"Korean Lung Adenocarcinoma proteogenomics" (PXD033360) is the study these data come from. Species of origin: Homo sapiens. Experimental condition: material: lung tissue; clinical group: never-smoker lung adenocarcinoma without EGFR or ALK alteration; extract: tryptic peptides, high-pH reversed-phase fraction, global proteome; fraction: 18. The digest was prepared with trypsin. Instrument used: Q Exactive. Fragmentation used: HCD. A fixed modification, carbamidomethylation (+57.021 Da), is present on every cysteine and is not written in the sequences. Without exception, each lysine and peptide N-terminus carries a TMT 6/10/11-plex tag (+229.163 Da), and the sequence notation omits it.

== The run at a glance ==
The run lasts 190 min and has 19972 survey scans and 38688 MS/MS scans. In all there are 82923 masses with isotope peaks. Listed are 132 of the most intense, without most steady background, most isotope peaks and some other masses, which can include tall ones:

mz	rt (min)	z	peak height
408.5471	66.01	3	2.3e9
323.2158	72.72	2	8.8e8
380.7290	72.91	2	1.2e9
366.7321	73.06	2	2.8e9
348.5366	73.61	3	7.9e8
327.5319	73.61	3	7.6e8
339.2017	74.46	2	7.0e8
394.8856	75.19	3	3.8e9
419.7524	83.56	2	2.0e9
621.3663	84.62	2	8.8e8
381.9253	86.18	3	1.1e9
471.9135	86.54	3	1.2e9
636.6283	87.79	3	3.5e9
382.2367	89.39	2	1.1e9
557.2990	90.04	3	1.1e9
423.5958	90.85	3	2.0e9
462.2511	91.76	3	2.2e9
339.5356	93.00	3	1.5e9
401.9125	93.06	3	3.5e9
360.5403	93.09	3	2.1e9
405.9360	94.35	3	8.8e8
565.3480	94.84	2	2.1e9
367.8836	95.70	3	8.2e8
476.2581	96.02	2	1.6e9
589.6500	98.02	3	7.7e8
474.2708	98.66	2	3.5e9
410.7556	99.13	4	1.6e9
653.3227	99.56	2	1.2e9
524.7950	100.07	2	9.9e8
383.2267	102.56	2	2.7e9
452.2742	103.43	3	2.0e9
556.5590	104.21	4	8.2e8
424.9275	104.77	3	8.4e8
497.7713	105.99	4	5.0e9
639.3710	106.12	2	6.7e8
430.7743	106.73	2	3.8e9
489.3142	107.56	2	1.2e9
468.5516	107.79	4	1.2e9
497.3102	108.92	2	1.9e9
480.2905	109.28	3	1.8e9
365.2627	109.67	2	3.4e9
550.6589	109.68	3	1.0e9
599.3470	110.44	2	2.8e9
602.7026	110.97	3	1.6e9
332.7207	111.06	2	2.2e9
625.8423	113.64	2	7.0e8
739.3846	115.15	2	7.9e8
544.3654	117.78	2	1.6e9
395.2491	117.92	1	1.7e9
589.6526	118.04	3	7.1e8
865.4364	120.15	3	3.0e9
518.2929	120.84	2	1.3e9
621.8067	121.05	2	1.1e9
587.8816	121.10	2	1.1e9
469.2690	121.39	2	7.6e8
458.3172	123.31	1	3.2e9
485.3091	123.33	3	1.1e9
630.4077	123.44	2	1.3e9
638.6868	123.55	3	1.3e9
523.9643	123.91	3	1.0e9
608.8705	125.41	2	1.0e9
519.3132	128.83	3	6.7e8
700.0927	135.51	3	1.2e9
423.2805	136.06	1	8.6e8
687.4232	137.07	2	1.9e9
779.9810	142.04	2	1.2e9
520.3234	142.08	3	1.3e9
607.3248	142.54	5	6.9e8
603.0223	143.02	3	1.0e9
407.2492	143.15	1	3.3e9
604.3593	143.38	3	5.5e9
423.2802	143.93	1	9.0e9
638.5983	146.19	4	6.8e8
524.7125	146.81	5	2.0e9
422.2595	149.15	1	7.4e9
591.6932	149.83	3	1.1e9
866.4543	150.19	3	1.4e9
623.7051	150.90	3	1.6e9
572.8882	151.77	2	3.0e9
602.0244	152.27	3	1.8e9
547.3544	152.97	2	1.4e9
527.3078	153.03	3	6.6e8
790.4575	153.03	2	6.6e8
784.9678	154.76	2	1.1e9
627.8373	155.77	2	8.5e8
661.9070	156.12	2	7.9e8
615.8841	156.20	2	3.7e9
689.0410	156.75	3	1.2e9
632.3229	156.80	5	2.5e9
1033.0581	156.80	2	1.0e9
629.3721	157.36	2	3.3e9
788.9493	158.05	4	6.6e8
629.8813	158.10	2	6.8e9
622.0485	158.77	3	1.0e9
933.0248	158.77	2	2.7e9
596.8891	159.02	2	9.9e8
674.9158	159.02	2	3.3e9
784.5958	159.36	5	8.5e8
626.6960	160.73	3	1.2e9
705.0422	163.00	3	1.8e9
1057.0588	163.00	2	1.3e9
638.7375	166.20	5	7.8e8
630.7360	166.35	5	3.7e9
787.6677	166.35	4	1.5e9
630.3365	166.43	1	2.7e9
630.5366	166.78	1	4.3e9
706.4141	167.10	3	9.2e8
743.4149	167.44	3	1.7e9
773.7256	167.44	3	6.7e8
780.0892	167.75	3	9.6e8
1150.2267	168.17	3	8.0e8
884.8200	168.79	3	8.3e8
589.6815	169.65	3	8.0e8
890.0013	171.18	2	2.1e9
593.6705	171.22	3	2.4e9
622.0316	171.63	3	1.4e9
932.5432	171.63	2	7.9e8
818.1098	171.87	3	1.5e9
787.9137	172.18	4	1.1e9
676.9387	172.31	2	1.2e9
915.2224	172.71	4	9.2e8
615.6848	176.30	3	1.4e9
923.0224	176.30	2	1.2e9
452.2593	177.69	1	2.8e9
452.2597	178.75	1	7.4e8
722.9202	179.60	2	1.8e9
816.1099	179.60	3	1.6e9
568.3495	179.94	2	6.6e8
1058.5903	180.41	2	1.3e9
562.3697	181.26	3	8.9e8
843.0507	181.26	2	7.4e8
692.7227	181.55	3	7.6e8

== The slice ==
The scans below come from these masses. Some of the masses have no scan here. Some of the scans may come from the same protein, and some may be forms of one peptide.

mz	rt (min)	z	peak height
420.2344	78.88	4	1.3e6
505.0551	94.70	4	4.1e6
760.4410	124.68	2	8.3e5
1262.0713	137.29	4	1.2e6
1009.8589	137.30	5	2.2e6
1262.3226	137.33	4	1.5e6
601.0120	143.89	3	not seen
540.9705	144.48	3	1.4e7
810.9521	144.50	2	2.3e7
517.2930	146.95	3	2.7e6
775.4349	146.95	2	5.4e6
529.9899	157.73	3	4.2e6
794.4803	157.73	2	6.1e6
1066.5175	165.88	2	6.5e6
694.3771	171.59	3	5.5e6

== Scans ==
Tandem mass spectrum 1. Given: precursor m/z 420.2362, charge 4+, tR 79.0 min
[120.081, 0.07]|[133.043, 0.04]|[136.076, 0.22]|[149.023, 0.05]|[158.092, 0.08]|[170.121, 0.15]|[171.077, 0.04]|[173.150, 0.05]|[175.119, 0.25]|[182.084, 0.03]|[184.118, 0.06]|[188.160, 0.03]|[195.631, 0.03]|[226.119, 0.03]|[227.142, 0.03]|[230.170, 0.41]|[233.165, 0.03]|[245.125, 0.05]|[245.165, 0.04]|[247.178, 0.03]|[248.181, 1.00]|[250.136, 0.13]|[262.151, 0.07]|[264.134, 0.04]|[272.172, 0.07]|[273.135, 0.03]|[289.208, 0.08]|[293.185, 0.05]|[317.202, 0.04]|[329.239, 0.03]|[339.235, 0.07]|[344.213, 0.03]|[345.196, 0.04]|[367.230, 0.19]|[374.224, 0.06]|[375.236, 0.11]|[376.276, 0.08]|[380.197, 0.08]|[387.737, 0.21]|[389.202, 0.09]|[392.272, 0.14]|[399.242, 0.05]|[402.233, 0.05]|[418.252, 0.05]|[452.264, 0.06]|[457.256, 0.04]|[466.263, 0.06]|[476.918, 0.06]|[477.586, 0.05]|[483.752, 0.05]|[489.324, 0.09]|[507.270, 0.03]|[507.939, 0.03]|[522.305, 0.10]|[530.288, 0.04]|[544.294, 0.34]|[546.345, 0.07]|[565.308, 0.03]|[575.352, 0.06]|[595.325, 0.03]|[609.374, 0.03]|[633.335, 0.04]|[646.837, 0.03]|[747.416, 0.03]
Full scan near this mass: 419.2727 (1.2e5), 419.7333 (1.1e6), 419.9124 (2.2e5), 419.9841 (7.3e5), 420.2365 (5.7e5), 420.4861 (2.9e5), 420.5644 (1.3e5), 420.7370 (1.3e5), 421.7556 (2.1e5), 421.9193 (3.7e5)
Peptide matches:
#1 TSAGTRQPQFISR: near certain, 99%
Marked peaks:
- tag ion, 230.17
- y1, 175.12
- y3, 375.24
- y4, 522.31
- y1-NH3, 158.09
- Imm-F, 120.08
- y2, 262.15
- b7++, 466.26
- b2, 418.25
- b6++, 402.23
- y2-NH3, 245.13
- y5-NH3, 633.34
- b7-H2O++, 457.26
- y10++, 595.33
- y6, 747.42

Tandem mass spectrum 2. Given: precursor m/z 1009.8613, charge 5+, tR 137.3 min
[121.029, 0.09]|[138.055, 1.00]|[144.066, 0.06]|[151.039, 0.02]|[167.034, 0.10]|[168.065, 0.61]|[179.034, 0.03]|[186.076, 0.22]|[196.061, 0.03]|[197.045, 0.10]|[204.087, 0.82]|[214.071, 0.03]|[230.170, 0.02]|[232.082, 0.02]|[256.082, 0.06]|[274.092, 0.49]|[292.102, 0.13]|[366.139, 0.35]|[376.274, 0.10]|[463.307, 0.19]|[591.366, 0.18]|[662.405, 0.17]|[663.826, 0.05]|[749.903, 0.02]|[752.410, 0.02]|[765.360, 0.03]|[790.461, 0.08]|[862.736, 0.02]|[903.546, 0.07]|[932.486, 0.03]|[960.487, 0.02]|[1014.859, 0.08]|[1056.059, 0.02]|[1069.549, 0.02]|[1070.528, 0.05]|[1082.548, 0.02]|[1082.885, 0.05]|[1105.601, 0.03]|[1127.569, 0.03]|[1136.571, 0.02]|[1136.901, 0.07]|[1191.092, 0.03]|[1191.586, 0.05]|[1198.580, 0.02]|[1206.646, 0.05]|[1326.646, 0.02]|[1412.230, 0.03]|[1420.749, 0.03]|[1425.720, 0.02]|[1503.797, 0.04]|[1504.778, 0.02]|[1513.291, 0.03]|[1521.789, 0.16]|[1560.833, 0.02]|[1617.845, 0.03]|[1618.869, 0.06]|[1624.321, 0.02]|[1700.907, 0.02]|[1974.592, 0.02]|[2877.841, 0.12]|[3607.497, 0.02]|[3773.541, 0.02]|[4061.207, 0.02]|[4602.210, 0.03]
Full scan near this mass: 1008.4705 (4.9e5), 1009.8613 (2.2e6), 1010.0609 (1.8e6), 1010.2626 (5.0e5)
Peptide matches:
#1 NN[Glycan:HexNAc4Hex5NeuAc2]ATVHEQVGGPSLTSDLQAQSK at M+1: very likely, 90%
Marked peaks:
- ox HexNAc fragment, 138.06
- ox HexNAc, 204.09
- ox HexNAc-2H2O, 168.07
- ox NeuAc-H2O, 274.09
- ox HexHexNAc, 366.14
- ox HexNAc-H2O, 186.08
- y2, 463.31
- y3, 591.37
- y4, 662.41
- Y1++, 1521.79
- ox NeuAc, 292.10
- y1, 376.27
- Y1+++, 1014.86
- y5, 790.46
- Y3+++ isotope, 1136.90
- y6, 903.55
- ox HexNAc fragment, 144.07
- Y2+++ isotope, 1082.89
- y9, 1206.65
- y12, 1503.80
- y14, 1617.85
- y8, 1105.60
- Y2+++, 1082.55
- y13, 1560.83
- y12++, 752.41
- tag ion, 230.17
- Y3+++, 1136.57
- y18++, 1056.06

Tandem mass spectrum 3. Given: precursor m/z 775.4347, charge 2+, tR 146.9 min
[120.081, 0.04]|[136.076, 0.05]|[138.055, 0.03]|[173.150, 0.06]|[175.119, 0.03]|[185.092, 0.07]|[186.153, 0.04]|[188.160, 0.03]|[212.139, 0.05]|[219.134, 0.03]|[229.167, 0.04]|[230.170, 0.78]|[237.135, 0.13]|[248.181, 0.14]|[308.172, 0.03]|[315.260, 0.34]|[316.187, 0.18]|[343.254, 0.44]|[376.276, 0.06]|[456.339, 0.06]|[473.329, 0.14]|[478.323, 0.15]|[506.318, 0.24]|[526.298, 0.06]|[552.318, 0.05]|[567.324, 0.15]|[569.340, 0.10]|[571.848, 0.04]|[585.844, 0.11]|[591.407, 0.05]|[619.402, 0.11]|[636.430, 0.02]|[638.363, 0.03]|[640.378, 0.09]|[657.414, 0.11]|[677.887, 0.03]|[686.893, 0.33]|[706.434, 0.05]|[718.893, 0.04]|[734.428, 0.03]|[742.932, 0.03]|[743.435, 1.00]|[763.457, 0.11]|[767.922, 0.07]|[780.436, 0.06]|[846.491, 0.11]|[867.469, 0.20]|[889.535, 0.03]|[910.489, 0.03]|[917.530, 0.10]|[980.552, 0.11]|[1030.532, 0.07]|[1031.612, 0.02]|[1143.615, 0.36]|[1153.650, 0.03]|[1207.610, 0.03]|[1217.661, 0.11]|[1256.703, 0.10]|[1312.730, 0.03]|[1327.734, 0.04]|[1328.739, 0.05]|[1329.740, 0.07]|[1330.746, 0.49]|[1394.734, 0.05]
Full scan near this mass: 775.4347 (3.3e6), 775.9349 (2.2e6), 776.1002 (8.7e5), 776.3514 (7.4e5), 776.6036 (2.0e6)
Peptide matches:
#1 IYISGM[Oxidation]APRPSL: near certain, 99%
Marked peaks:
- parent-CH4SO++, 743.44
- tag ion, 230.17
- b1, 343.25
- y11-CH4SO, 1143.62
- a1, 315.26
- b2, 506.32
- y9-CH4SO, 867.47
- y3, 316.19
- a2, 478.32
- b6-CH4SO, 846.49
- b3, 619.40
- y10-CH4SO, 980.55
- b5, 763.46
- b9-NH3, 1217.66
- y5, 569.34
- b7-CH4SO, 917.53
- y6, 640.38
- y8-CH4SO, 780.44
- a3, 591.41
- y5-NH3, 552.32
- Imm-Y, 136.08
- b4, 706.43
- y11, 1207.61
- b6, 910.49
- y2, 219.13

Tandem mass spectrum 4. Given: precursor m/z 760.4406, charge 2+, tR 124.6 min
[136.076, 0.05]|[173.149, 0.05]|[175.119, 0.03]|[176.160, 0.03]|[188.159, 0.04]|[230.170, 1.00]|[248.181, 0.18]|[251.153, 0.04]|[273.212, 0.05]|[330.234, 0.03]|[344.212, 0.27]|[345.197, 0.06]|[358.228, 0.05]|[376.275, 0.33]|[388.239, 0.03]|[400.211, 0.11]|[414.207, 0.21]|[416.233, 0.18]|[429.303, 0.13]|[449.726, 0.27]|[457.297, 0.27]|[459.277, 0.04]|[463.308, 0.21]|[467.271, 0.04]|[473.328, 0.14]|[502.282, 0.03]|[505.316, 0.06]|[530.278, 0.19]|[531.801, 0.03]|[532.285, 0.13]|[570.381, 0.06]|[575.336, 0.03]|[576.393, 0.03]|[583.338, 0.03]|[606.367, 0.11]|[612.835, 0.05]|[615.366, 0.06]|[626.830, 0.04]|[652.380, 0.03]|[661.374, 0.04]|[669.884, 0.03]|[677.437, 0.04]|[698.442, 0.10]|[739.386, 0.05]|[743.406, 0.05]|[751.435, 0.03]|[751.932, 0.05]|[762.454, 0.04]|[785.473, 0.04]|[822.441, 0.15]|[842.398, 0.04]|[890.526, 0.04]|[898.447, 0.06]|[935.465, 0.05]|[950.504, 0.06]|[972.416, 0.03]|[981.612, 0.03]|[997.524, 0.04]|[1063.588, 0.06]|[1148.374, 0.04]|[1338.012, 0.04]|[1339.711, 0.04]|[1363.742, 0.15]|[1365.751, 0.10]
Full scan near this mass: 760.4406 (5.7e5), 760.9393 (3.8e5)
Peptide matches:
#1 NILQSETEK: near certain, 99%
Marked peaks:
- tag ion, 230.17
- y1, 376.28
- b1, 344.21
- b2, 457.30
- y5, 822.44
- a2, 429.30
- y3, 606.37
- b4, 698.44
- y7, 1063.59
- b3, 570.38
- y6, 950.50
- y2, 505.32
- parent-NH3++, 751.93
- b5, 785.47
- parent-H2O++, 751.44

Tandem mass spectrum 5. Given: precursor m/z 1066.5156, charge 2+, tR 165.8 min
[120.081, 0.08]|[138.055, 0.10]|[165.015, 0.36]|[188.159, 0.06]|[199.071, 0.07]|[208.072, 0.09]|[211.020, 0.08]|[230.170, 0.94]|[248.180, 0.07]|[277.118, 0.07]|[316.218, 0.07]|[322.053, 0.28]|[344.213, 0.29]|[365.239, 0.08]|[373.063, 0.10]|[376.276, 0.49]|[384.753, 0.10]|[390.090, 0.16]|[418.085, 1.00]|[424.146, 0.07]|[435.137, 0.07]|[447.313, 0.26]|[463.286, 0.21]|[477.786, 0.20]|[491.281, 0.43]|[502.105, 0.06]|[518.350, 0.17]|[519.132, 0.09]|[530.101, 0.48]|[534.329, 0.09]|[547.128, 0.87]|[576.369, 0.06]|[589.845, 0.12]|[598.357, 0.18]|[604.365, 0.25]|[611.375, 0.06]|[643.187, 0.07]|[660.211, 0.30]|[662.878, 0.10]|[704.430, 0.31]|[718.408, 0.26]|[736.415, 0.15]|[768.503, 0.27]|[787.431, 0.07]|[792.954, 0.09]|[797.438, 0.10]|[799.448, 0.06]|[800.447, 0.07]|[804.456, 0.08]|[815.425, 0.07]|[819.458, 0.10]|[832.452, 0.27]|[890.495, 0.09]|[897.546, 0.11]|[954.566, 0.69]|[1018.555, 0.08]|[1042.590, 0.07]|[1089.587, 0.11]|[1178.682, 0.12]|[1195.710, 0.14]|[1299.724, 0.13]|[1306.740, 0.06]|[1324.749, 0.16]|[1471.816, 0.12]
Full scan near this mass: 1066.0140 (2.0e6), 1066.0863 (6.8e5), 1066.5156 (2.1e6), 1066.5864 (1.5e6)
Peptide matches: unknown
Seems to contain ions of: NFINNPLAQADWAAK (2+), giving y1 376.28, y2 447.31, b2 491.28, y3 518.35, b3 604.37, y4 704.43, b4 718.41, y5 819.46, b5 832.45, y6 890.50, y7 1018.56, b7 1042.59, y8 1089.59, y10 1299.72

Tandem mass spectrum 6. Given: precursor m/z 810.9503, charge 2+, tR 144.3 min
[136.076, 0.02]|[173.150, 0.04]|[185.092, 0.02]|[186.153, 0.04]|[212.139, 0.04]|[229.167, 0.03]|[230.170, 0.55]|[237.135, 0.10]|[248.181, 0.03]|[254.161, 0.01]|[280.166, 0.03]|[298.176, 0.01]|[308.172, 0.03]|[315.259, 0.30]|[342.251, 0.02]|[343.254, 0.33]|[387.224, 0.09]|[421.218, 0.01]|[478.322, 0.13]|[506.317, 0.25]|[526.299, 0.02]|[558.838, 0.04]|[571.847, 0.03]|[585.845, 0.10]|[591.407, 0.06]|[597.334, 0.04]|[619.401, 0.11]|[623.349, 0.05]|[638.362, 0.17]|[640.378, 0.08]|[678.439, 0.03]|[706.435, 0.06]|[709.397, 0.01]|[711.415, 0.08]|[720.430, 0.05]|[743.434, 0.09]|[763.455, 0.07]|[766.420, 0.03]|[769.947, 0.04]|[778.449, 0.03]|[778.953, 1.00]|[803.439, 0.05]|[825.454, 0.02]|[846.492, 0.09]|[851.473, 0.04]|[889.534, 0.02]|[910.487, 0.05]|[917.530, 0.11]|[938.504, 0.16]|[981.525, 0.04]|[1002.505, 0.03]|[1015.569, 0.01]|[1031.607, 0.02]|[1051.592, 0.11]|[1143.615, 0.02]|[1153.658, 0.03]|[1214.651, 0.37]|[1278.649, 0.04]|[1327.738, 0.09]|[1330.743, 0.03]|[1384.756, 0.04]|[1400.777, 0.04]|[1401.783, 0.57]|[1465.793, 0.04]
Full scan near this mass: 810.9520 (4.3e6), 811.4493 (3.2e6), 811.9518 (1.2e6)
Compared with scan 3, this peptide measures about 71.03 Da heavier. Shared peaks include scan 3's b1, b2, b3, b4, b5 and b6. Moved by the same mass: that scan's y3 to 387.22 (y4 here), y5 to 640.38 (y6 here), y6 to 711.42 (y7 here), y11 to 1278.65 (y12 here).
Peptide matches:
#1 IYISGM[Oxidation]APRPSLA: near certain, 99%
Marked peaks:
- parent-CH4SO++, 778.95
- tag ion, 230.17
- y12-CH4SO, 1214.65
- b1, 343.25
- a1, 315.26
- b2, 506.32
- y10-CH4SO, 938.50
- a2, 478.32
- y11-CH4SO, 1051.59
- b7-CH4SO, 917.53
- b3, 619.40
- y4, 387.22
- b6-CH4SO, 846.49
- y6, 640.38
- y7, 711.42
- b5, 763.46
- b4, 706.44
- a3, 591.41
- b6, 910.49
- y6-NH3, 623.35
- y9-CH4SO, 851.47
- b7, 981.53
- y12, 1278.65
- y10, 1002.51
- int. PSL-H2O, 280.17
- a4, 678.44
- y5-NH3, 526.30
- Imm-Y, 136.08
- y8-NH3++, 421.22
- int. PSL, 298.18

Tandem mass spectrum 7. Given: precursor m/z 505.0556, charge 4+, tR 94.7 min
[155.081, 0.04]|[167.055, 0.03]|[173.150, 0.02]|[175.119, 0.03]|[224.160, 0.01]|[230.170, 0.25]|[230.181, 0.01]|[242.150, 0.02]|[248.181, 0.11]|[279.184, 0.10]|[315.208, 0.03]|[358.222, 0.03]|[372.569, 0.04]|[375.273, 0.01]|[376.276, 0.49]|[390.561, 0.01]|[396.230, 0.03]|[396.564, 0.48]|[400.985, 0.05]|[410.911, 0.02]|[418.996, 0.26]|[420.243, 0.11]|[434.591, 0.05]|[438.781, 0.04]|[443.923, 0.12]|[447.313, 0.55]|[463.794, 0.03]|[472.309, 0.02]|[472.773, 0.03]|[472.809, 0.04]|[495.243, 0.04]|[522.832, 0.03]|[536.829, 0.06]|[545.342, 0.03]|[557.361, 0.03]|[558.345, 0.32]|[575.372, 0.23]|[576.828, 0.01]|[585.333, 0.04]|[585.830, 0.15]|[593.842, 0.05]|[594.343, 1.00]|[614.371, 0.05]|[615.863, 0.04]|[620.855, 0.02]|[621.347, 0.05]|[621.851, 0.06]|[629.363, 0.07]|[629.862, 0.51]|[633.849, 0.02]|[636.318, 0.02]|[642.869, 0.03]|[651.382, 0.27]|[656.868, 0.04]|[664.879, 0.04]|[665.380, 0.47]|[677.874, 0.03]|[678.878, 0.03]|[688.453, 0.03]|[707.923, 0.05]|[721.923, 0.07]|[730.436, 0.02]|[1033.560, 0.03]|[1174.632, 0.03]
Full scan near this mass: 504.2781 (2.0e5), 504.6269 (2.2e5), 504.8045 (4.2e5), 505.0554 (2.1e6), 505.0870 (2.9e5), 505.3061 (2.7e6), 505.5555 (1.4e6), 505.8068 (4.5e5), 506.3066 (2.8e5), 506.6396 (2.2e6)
Peptide matches:
#1 RKAEEDAALQAK: near certain, 99%
Marked peaks:
- b6++, 594.34
- y2, 447.31
- b7++, 629.86
- y1, 376.28
- b6+++, 396.56
- b8++, 665.38
- y3-NH3, 558.35
- tag ion, 230.17
- y3, 575.37
- b6-NH3++, 585.83
- b8+++, 443.92
- b7+++, 420.24
- b9++, 721.92
- b5++, 536.83
- b7-NH3++ isotope, 621.85
- b7-NH3++, 621.35
- b8-NH3++, 656.87
- b6-H2O++, 585.33
- y4, 688.45
- b4-NH3++, 463.79
- y3-H2O, 557.36
- b5+++, 358.22
- b4+++, 315.21
- b4++, 472.31
- int. LQ, 242.15
- b7-H2O++, 620.86
- y2++, 224.16

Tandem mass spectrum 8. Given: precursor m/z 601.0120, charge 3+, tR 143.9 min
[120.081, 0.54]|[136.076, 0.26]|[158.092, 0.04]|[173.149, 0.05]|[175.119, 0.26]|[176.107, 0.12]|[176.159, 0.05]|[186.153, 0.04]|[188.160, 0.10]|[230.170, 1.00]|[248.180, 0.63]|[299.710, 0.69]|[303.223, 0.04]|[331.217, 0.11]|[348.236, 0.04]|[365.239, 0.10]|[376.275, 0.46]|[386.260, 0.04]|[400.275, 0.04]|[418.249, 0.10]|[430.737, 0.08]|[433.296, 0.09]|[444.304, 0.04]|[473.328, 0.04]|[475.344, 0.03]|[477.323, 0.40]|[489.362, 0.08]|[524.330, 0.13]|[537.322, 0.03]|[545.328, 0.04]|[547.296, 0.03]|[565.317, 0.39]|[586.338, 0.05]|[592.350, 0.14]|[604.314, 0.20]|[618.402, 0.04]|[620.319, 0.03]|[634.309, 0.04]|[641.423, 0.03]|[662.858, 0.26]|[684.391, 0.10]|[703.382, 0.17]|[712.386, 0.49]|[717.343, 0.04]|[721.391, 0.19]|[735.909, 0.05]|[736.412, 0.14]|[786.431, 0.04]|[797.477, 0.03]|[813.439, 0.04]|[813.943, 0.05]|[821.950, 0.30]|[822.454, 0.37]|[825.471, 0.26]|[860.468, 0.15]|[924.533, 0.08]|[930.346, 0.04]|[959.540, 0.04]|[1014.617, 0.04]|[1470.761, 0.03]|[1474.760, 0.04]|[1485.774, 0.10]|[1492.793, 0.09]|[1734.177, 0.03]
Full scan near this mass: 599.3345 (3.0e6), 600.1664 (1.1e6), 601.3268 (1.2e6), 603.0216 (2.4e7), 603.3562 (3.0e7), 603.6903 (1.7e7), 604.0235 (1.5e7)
Peptide matches:
#1 TSFFLVREDTK: near certain, 99%
Marked peaks:
- tag ion, 230.17
- Imm-F, 120.08
- b4, 712.39
- y1, 376.28
- y2, 477.32
- b3, 565.32
- b5, 825.47
- b9++, 662.86
- y4, 721.39
- y4-H2O, 703.38
- y5-NH3, 860.47
- y3, 592.35
- b1, 331.22
- a4, 684.39
- b2, 418.25
- y5-NH3++, 430.74
- b6, 924.53
- y10++, 735.91
- y6-NH3, 959.54
- y7++, 545.33
- a1, 303.22
- a3, 537.32
- a5, 797.48

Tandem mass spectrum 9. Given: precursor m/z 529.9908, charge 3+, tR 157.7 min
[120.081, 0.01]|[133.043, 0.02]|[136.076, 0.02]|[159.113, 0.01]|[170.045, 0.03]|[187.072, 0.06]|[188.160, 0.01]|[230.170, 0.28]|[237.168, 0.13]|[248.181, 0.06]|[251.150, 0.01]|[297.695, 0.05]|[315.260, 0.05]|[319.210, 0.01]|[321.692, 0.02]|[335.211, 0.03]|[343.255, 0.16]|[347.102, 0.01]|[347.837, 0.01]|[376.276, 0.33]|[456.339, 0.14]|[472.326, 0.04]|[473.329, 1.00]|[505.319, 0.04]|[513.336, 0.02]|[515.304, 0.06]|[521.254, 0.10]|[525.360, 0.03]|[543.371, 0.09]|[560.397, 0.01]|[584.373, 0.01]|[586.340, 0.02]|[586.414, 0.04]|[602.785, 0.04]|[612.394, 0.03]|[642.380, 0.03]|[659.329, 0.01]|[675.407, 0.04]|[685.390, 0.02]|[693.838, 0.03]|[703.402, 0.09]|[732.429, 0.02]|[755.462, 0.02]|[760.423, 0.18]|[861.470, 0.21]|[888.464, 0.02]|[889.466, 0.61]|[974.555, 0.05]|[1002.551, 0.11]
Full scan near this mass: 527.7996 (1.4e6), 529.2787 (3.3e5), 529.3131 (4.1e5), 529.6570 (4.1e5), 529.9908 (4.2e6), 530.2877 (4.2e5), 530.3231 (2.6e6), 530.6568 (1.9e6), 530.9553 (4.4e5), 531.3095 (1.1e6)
Peptide matches:
#1 ILSCGELIPK: near certain, 99%
Marked peaks:
- y2, 473.33
- b6, 889.47
- y1, 376.28
- tag ion, 230.17
- a6, 861.47
- b5, 760.42
- b1, 343.26
- b2, 456.34
- y2++, 237.17
- b7, 1002.55
- b3, 543.37
- b4, 703.40
- int. GE, 187.07
- a1, 315.26
- a7, 974.56
- a4, 675.41
- y3, 586.41
- b3-H2O, 525.36
- Imm-C(cam), 133.04
- a5, 732.43
- b4-H2O, 685.39
- int. CGE, 347.10

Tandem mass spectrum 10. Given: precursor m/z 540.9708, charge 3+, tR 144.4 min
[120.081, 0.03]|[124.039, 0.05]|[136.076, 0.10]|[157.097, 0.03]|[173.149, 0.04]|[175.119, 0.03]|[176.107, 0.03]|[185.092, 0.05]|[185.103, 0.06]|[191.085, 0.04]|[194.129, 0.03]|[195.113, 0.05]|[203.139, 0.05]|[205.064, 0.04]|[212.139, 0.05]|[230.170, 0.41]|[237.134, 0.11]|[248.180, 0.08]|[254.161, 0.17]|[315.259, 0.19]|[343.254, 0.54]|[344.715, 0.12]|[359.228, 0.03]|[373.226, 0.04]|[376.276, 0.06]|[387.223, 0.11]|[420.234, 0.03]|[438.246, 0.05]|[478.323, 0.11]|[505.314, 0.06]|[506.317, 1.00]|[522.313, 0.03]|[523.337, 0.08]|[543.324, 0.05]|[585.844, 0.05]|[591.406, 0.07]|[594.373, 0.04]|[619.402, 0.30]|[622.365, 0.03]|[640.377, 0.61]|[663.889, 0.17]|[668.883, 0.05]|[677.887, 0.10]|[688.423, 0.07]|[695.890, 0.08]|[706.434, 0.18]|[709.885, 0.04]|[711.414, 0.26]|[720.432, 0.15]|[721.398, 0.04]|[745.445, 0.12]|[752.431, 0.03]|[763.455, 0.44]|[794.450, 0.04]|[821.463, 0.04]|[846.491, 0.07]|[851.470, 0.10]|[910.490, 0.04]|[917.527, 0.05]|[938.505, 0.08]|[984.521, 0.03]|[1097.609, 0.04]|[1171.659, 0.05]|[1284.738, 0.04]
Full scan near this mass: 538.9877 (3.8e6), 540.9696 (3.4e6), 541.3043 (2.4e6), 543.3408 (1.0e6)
The same neutral mass as scan 6, at another charge and at about the same time. The peaks in common include scan 6's b2, b3, b4, b5, b6, y4, y6 and y7.
Peptide matches:
#1 IYISGM[Oxidation]APRPSLA: near certain, 99%
Marked peaks:
- b2, 506.32
- y6, 640.38
- b1, 343.25
- b5, 763.46
- tag ion, 230.17
- b3, 619.40
- y7, 711.41
- a1, 315.26
- b4, 706.43
- int. PR, 254.16
- b5-H2O, 745.45
- a2, 478.32
- y4, 387.22
- Imm-Y, 136.08
- y9-CH4SO, 851.47
- y10-CH4SO, 938.51
- b4-H2O, 688.42
- a3, 591.41
- b6-CH4SO, 846.49
- b7-CH4SO, 917.53
- int. PS, 185.09
- int. PRPS, 438.25
- y2, 203.14
- y5, 543.32
- y8-CH4SO, 794.45
- b6, 910.49
- int. GM[Oxidation], 205.06
- b11++, 709.89
- y6-H2O, 622.37
- int. PS-CO, 157.10

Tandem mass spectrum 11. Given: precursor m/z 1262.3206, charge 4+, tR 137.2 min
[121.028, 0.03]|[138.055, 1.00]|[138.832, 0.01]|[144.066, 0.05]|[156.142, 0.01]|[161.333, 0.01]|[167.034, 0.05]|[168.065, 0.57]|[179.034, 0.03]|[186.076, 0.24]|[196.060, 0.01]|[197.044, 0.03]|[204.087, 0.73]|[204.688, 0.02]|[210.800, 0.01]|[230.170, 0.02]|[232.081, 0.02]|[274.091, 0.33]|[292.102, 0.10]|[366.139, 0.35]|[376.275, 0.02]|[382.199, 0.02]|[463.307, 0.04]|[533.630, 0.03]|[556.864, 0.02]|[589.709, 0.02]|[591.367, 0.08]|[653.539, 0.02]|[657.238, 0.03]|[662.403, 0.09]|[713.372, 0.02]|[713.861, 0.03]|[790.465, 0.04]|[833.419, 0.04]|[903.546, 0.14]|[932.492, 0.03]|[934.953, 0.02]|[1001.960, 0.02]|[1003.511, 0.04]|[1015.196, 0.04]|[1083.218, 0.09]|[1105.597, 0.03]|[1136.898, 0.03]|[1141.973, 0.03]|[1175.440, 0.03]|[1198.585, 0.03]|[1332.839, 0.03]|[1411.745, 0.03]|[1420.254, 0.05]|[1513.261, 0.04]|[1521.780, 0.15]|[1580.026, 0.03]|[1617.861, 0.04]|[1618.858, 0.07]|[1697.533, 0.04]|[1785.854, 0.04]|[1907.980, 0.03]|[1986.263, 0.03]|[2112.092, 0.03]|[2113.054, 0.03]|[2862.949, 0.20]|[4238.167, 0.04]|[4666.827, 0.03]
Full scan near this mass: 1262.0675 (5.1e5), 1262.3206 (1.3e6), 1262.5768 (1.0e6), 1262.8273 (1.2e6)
Peptide matches:
#1 NN[Glycan:HexNAc4Hex5NeuAc2]ATVHEQVGGPSLTSDLQAQSK at M+2: very likely, 90%
Marked peaks:
- ox HexNAc fragment, 138.06
- ox HexNAc, 204.09
- ox HexNAc-2H2O, 168.07
- ox HexHexNAc, 366.14
- ox NeuAc-H2O, 274.09
- ox HexNAc-H2O, 186.08
- Y1++, 1521.78
- y6, 903.55
- ox NeuAc, 292.10
- y4, 662.40
- y3, 591.37
- y14 isotope, 1618.86
- Y0++, 1420.25
- ox HexNAc fragment, 144.07
- y5, 790.47
- y14, 1617.86
- y2, 463.31
- y8, 1105.60
- ox HexHexNAcNeuAc, 657.24
- y1, 376.28
- tag ion, 230.17

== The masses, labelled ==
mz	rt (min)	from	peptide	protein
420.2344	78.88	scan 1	TSAGTRQPQFISR	VTN
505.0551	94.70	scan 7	RKAEEDAALQAK	TCOF1
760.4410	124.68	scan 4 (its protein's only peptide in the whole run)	NILQSETEK	DLGAP5 (rests on one peptide)
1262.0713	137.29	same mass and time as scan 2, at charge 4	NN[Glycan:HexNAc4Hex5NeuAc2]ATVHEQVGGPSLTSDLQAQSK at M+1	VTN
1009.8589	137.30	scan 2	NN[Glycan:HexNAc4Hex5NeuAc2]ATVHEQVGGPSLTSDLQAQSK at M+1	VTN
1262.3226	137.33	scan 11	NN[Glycan:HexNAc4Hex5NeuAc2]ATVHEQVGGPSLTSDLQAQSK at M+2	VTN
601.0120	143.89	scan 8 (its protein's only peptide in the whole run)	TSFFLVREDTK	DDX54 (rests on one peptide)
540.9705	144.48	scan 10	IYISGM[Oxidation]APRPSLA	VTN
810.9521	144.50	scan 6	IYISGM[Oxidation]APRPSLA	VTN
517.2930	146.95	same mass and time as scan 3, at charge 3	IYISGM[Oxidation]APRPSL	VTN
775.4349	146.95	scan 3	IYISGM[Oxidation]APRPSL	VTN
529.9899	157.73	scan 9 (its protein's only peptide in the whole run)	ILSCGELIPK	PPIG (rests on one peptide)
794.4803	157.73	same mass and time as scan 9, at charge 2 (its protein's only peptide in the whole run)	ILSCGELIPK	PPIG (rests on one peptide)
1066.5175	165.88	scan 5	not assigned	-
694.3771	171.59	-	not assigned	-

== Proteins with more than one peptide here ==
- Scans 1, 2, 3, 6, 10 and 11: 4 peptides of Vitronectin (VTN, P04004). These scans cover residues 85-107, 325-337 and 354-366 of its 478 residues.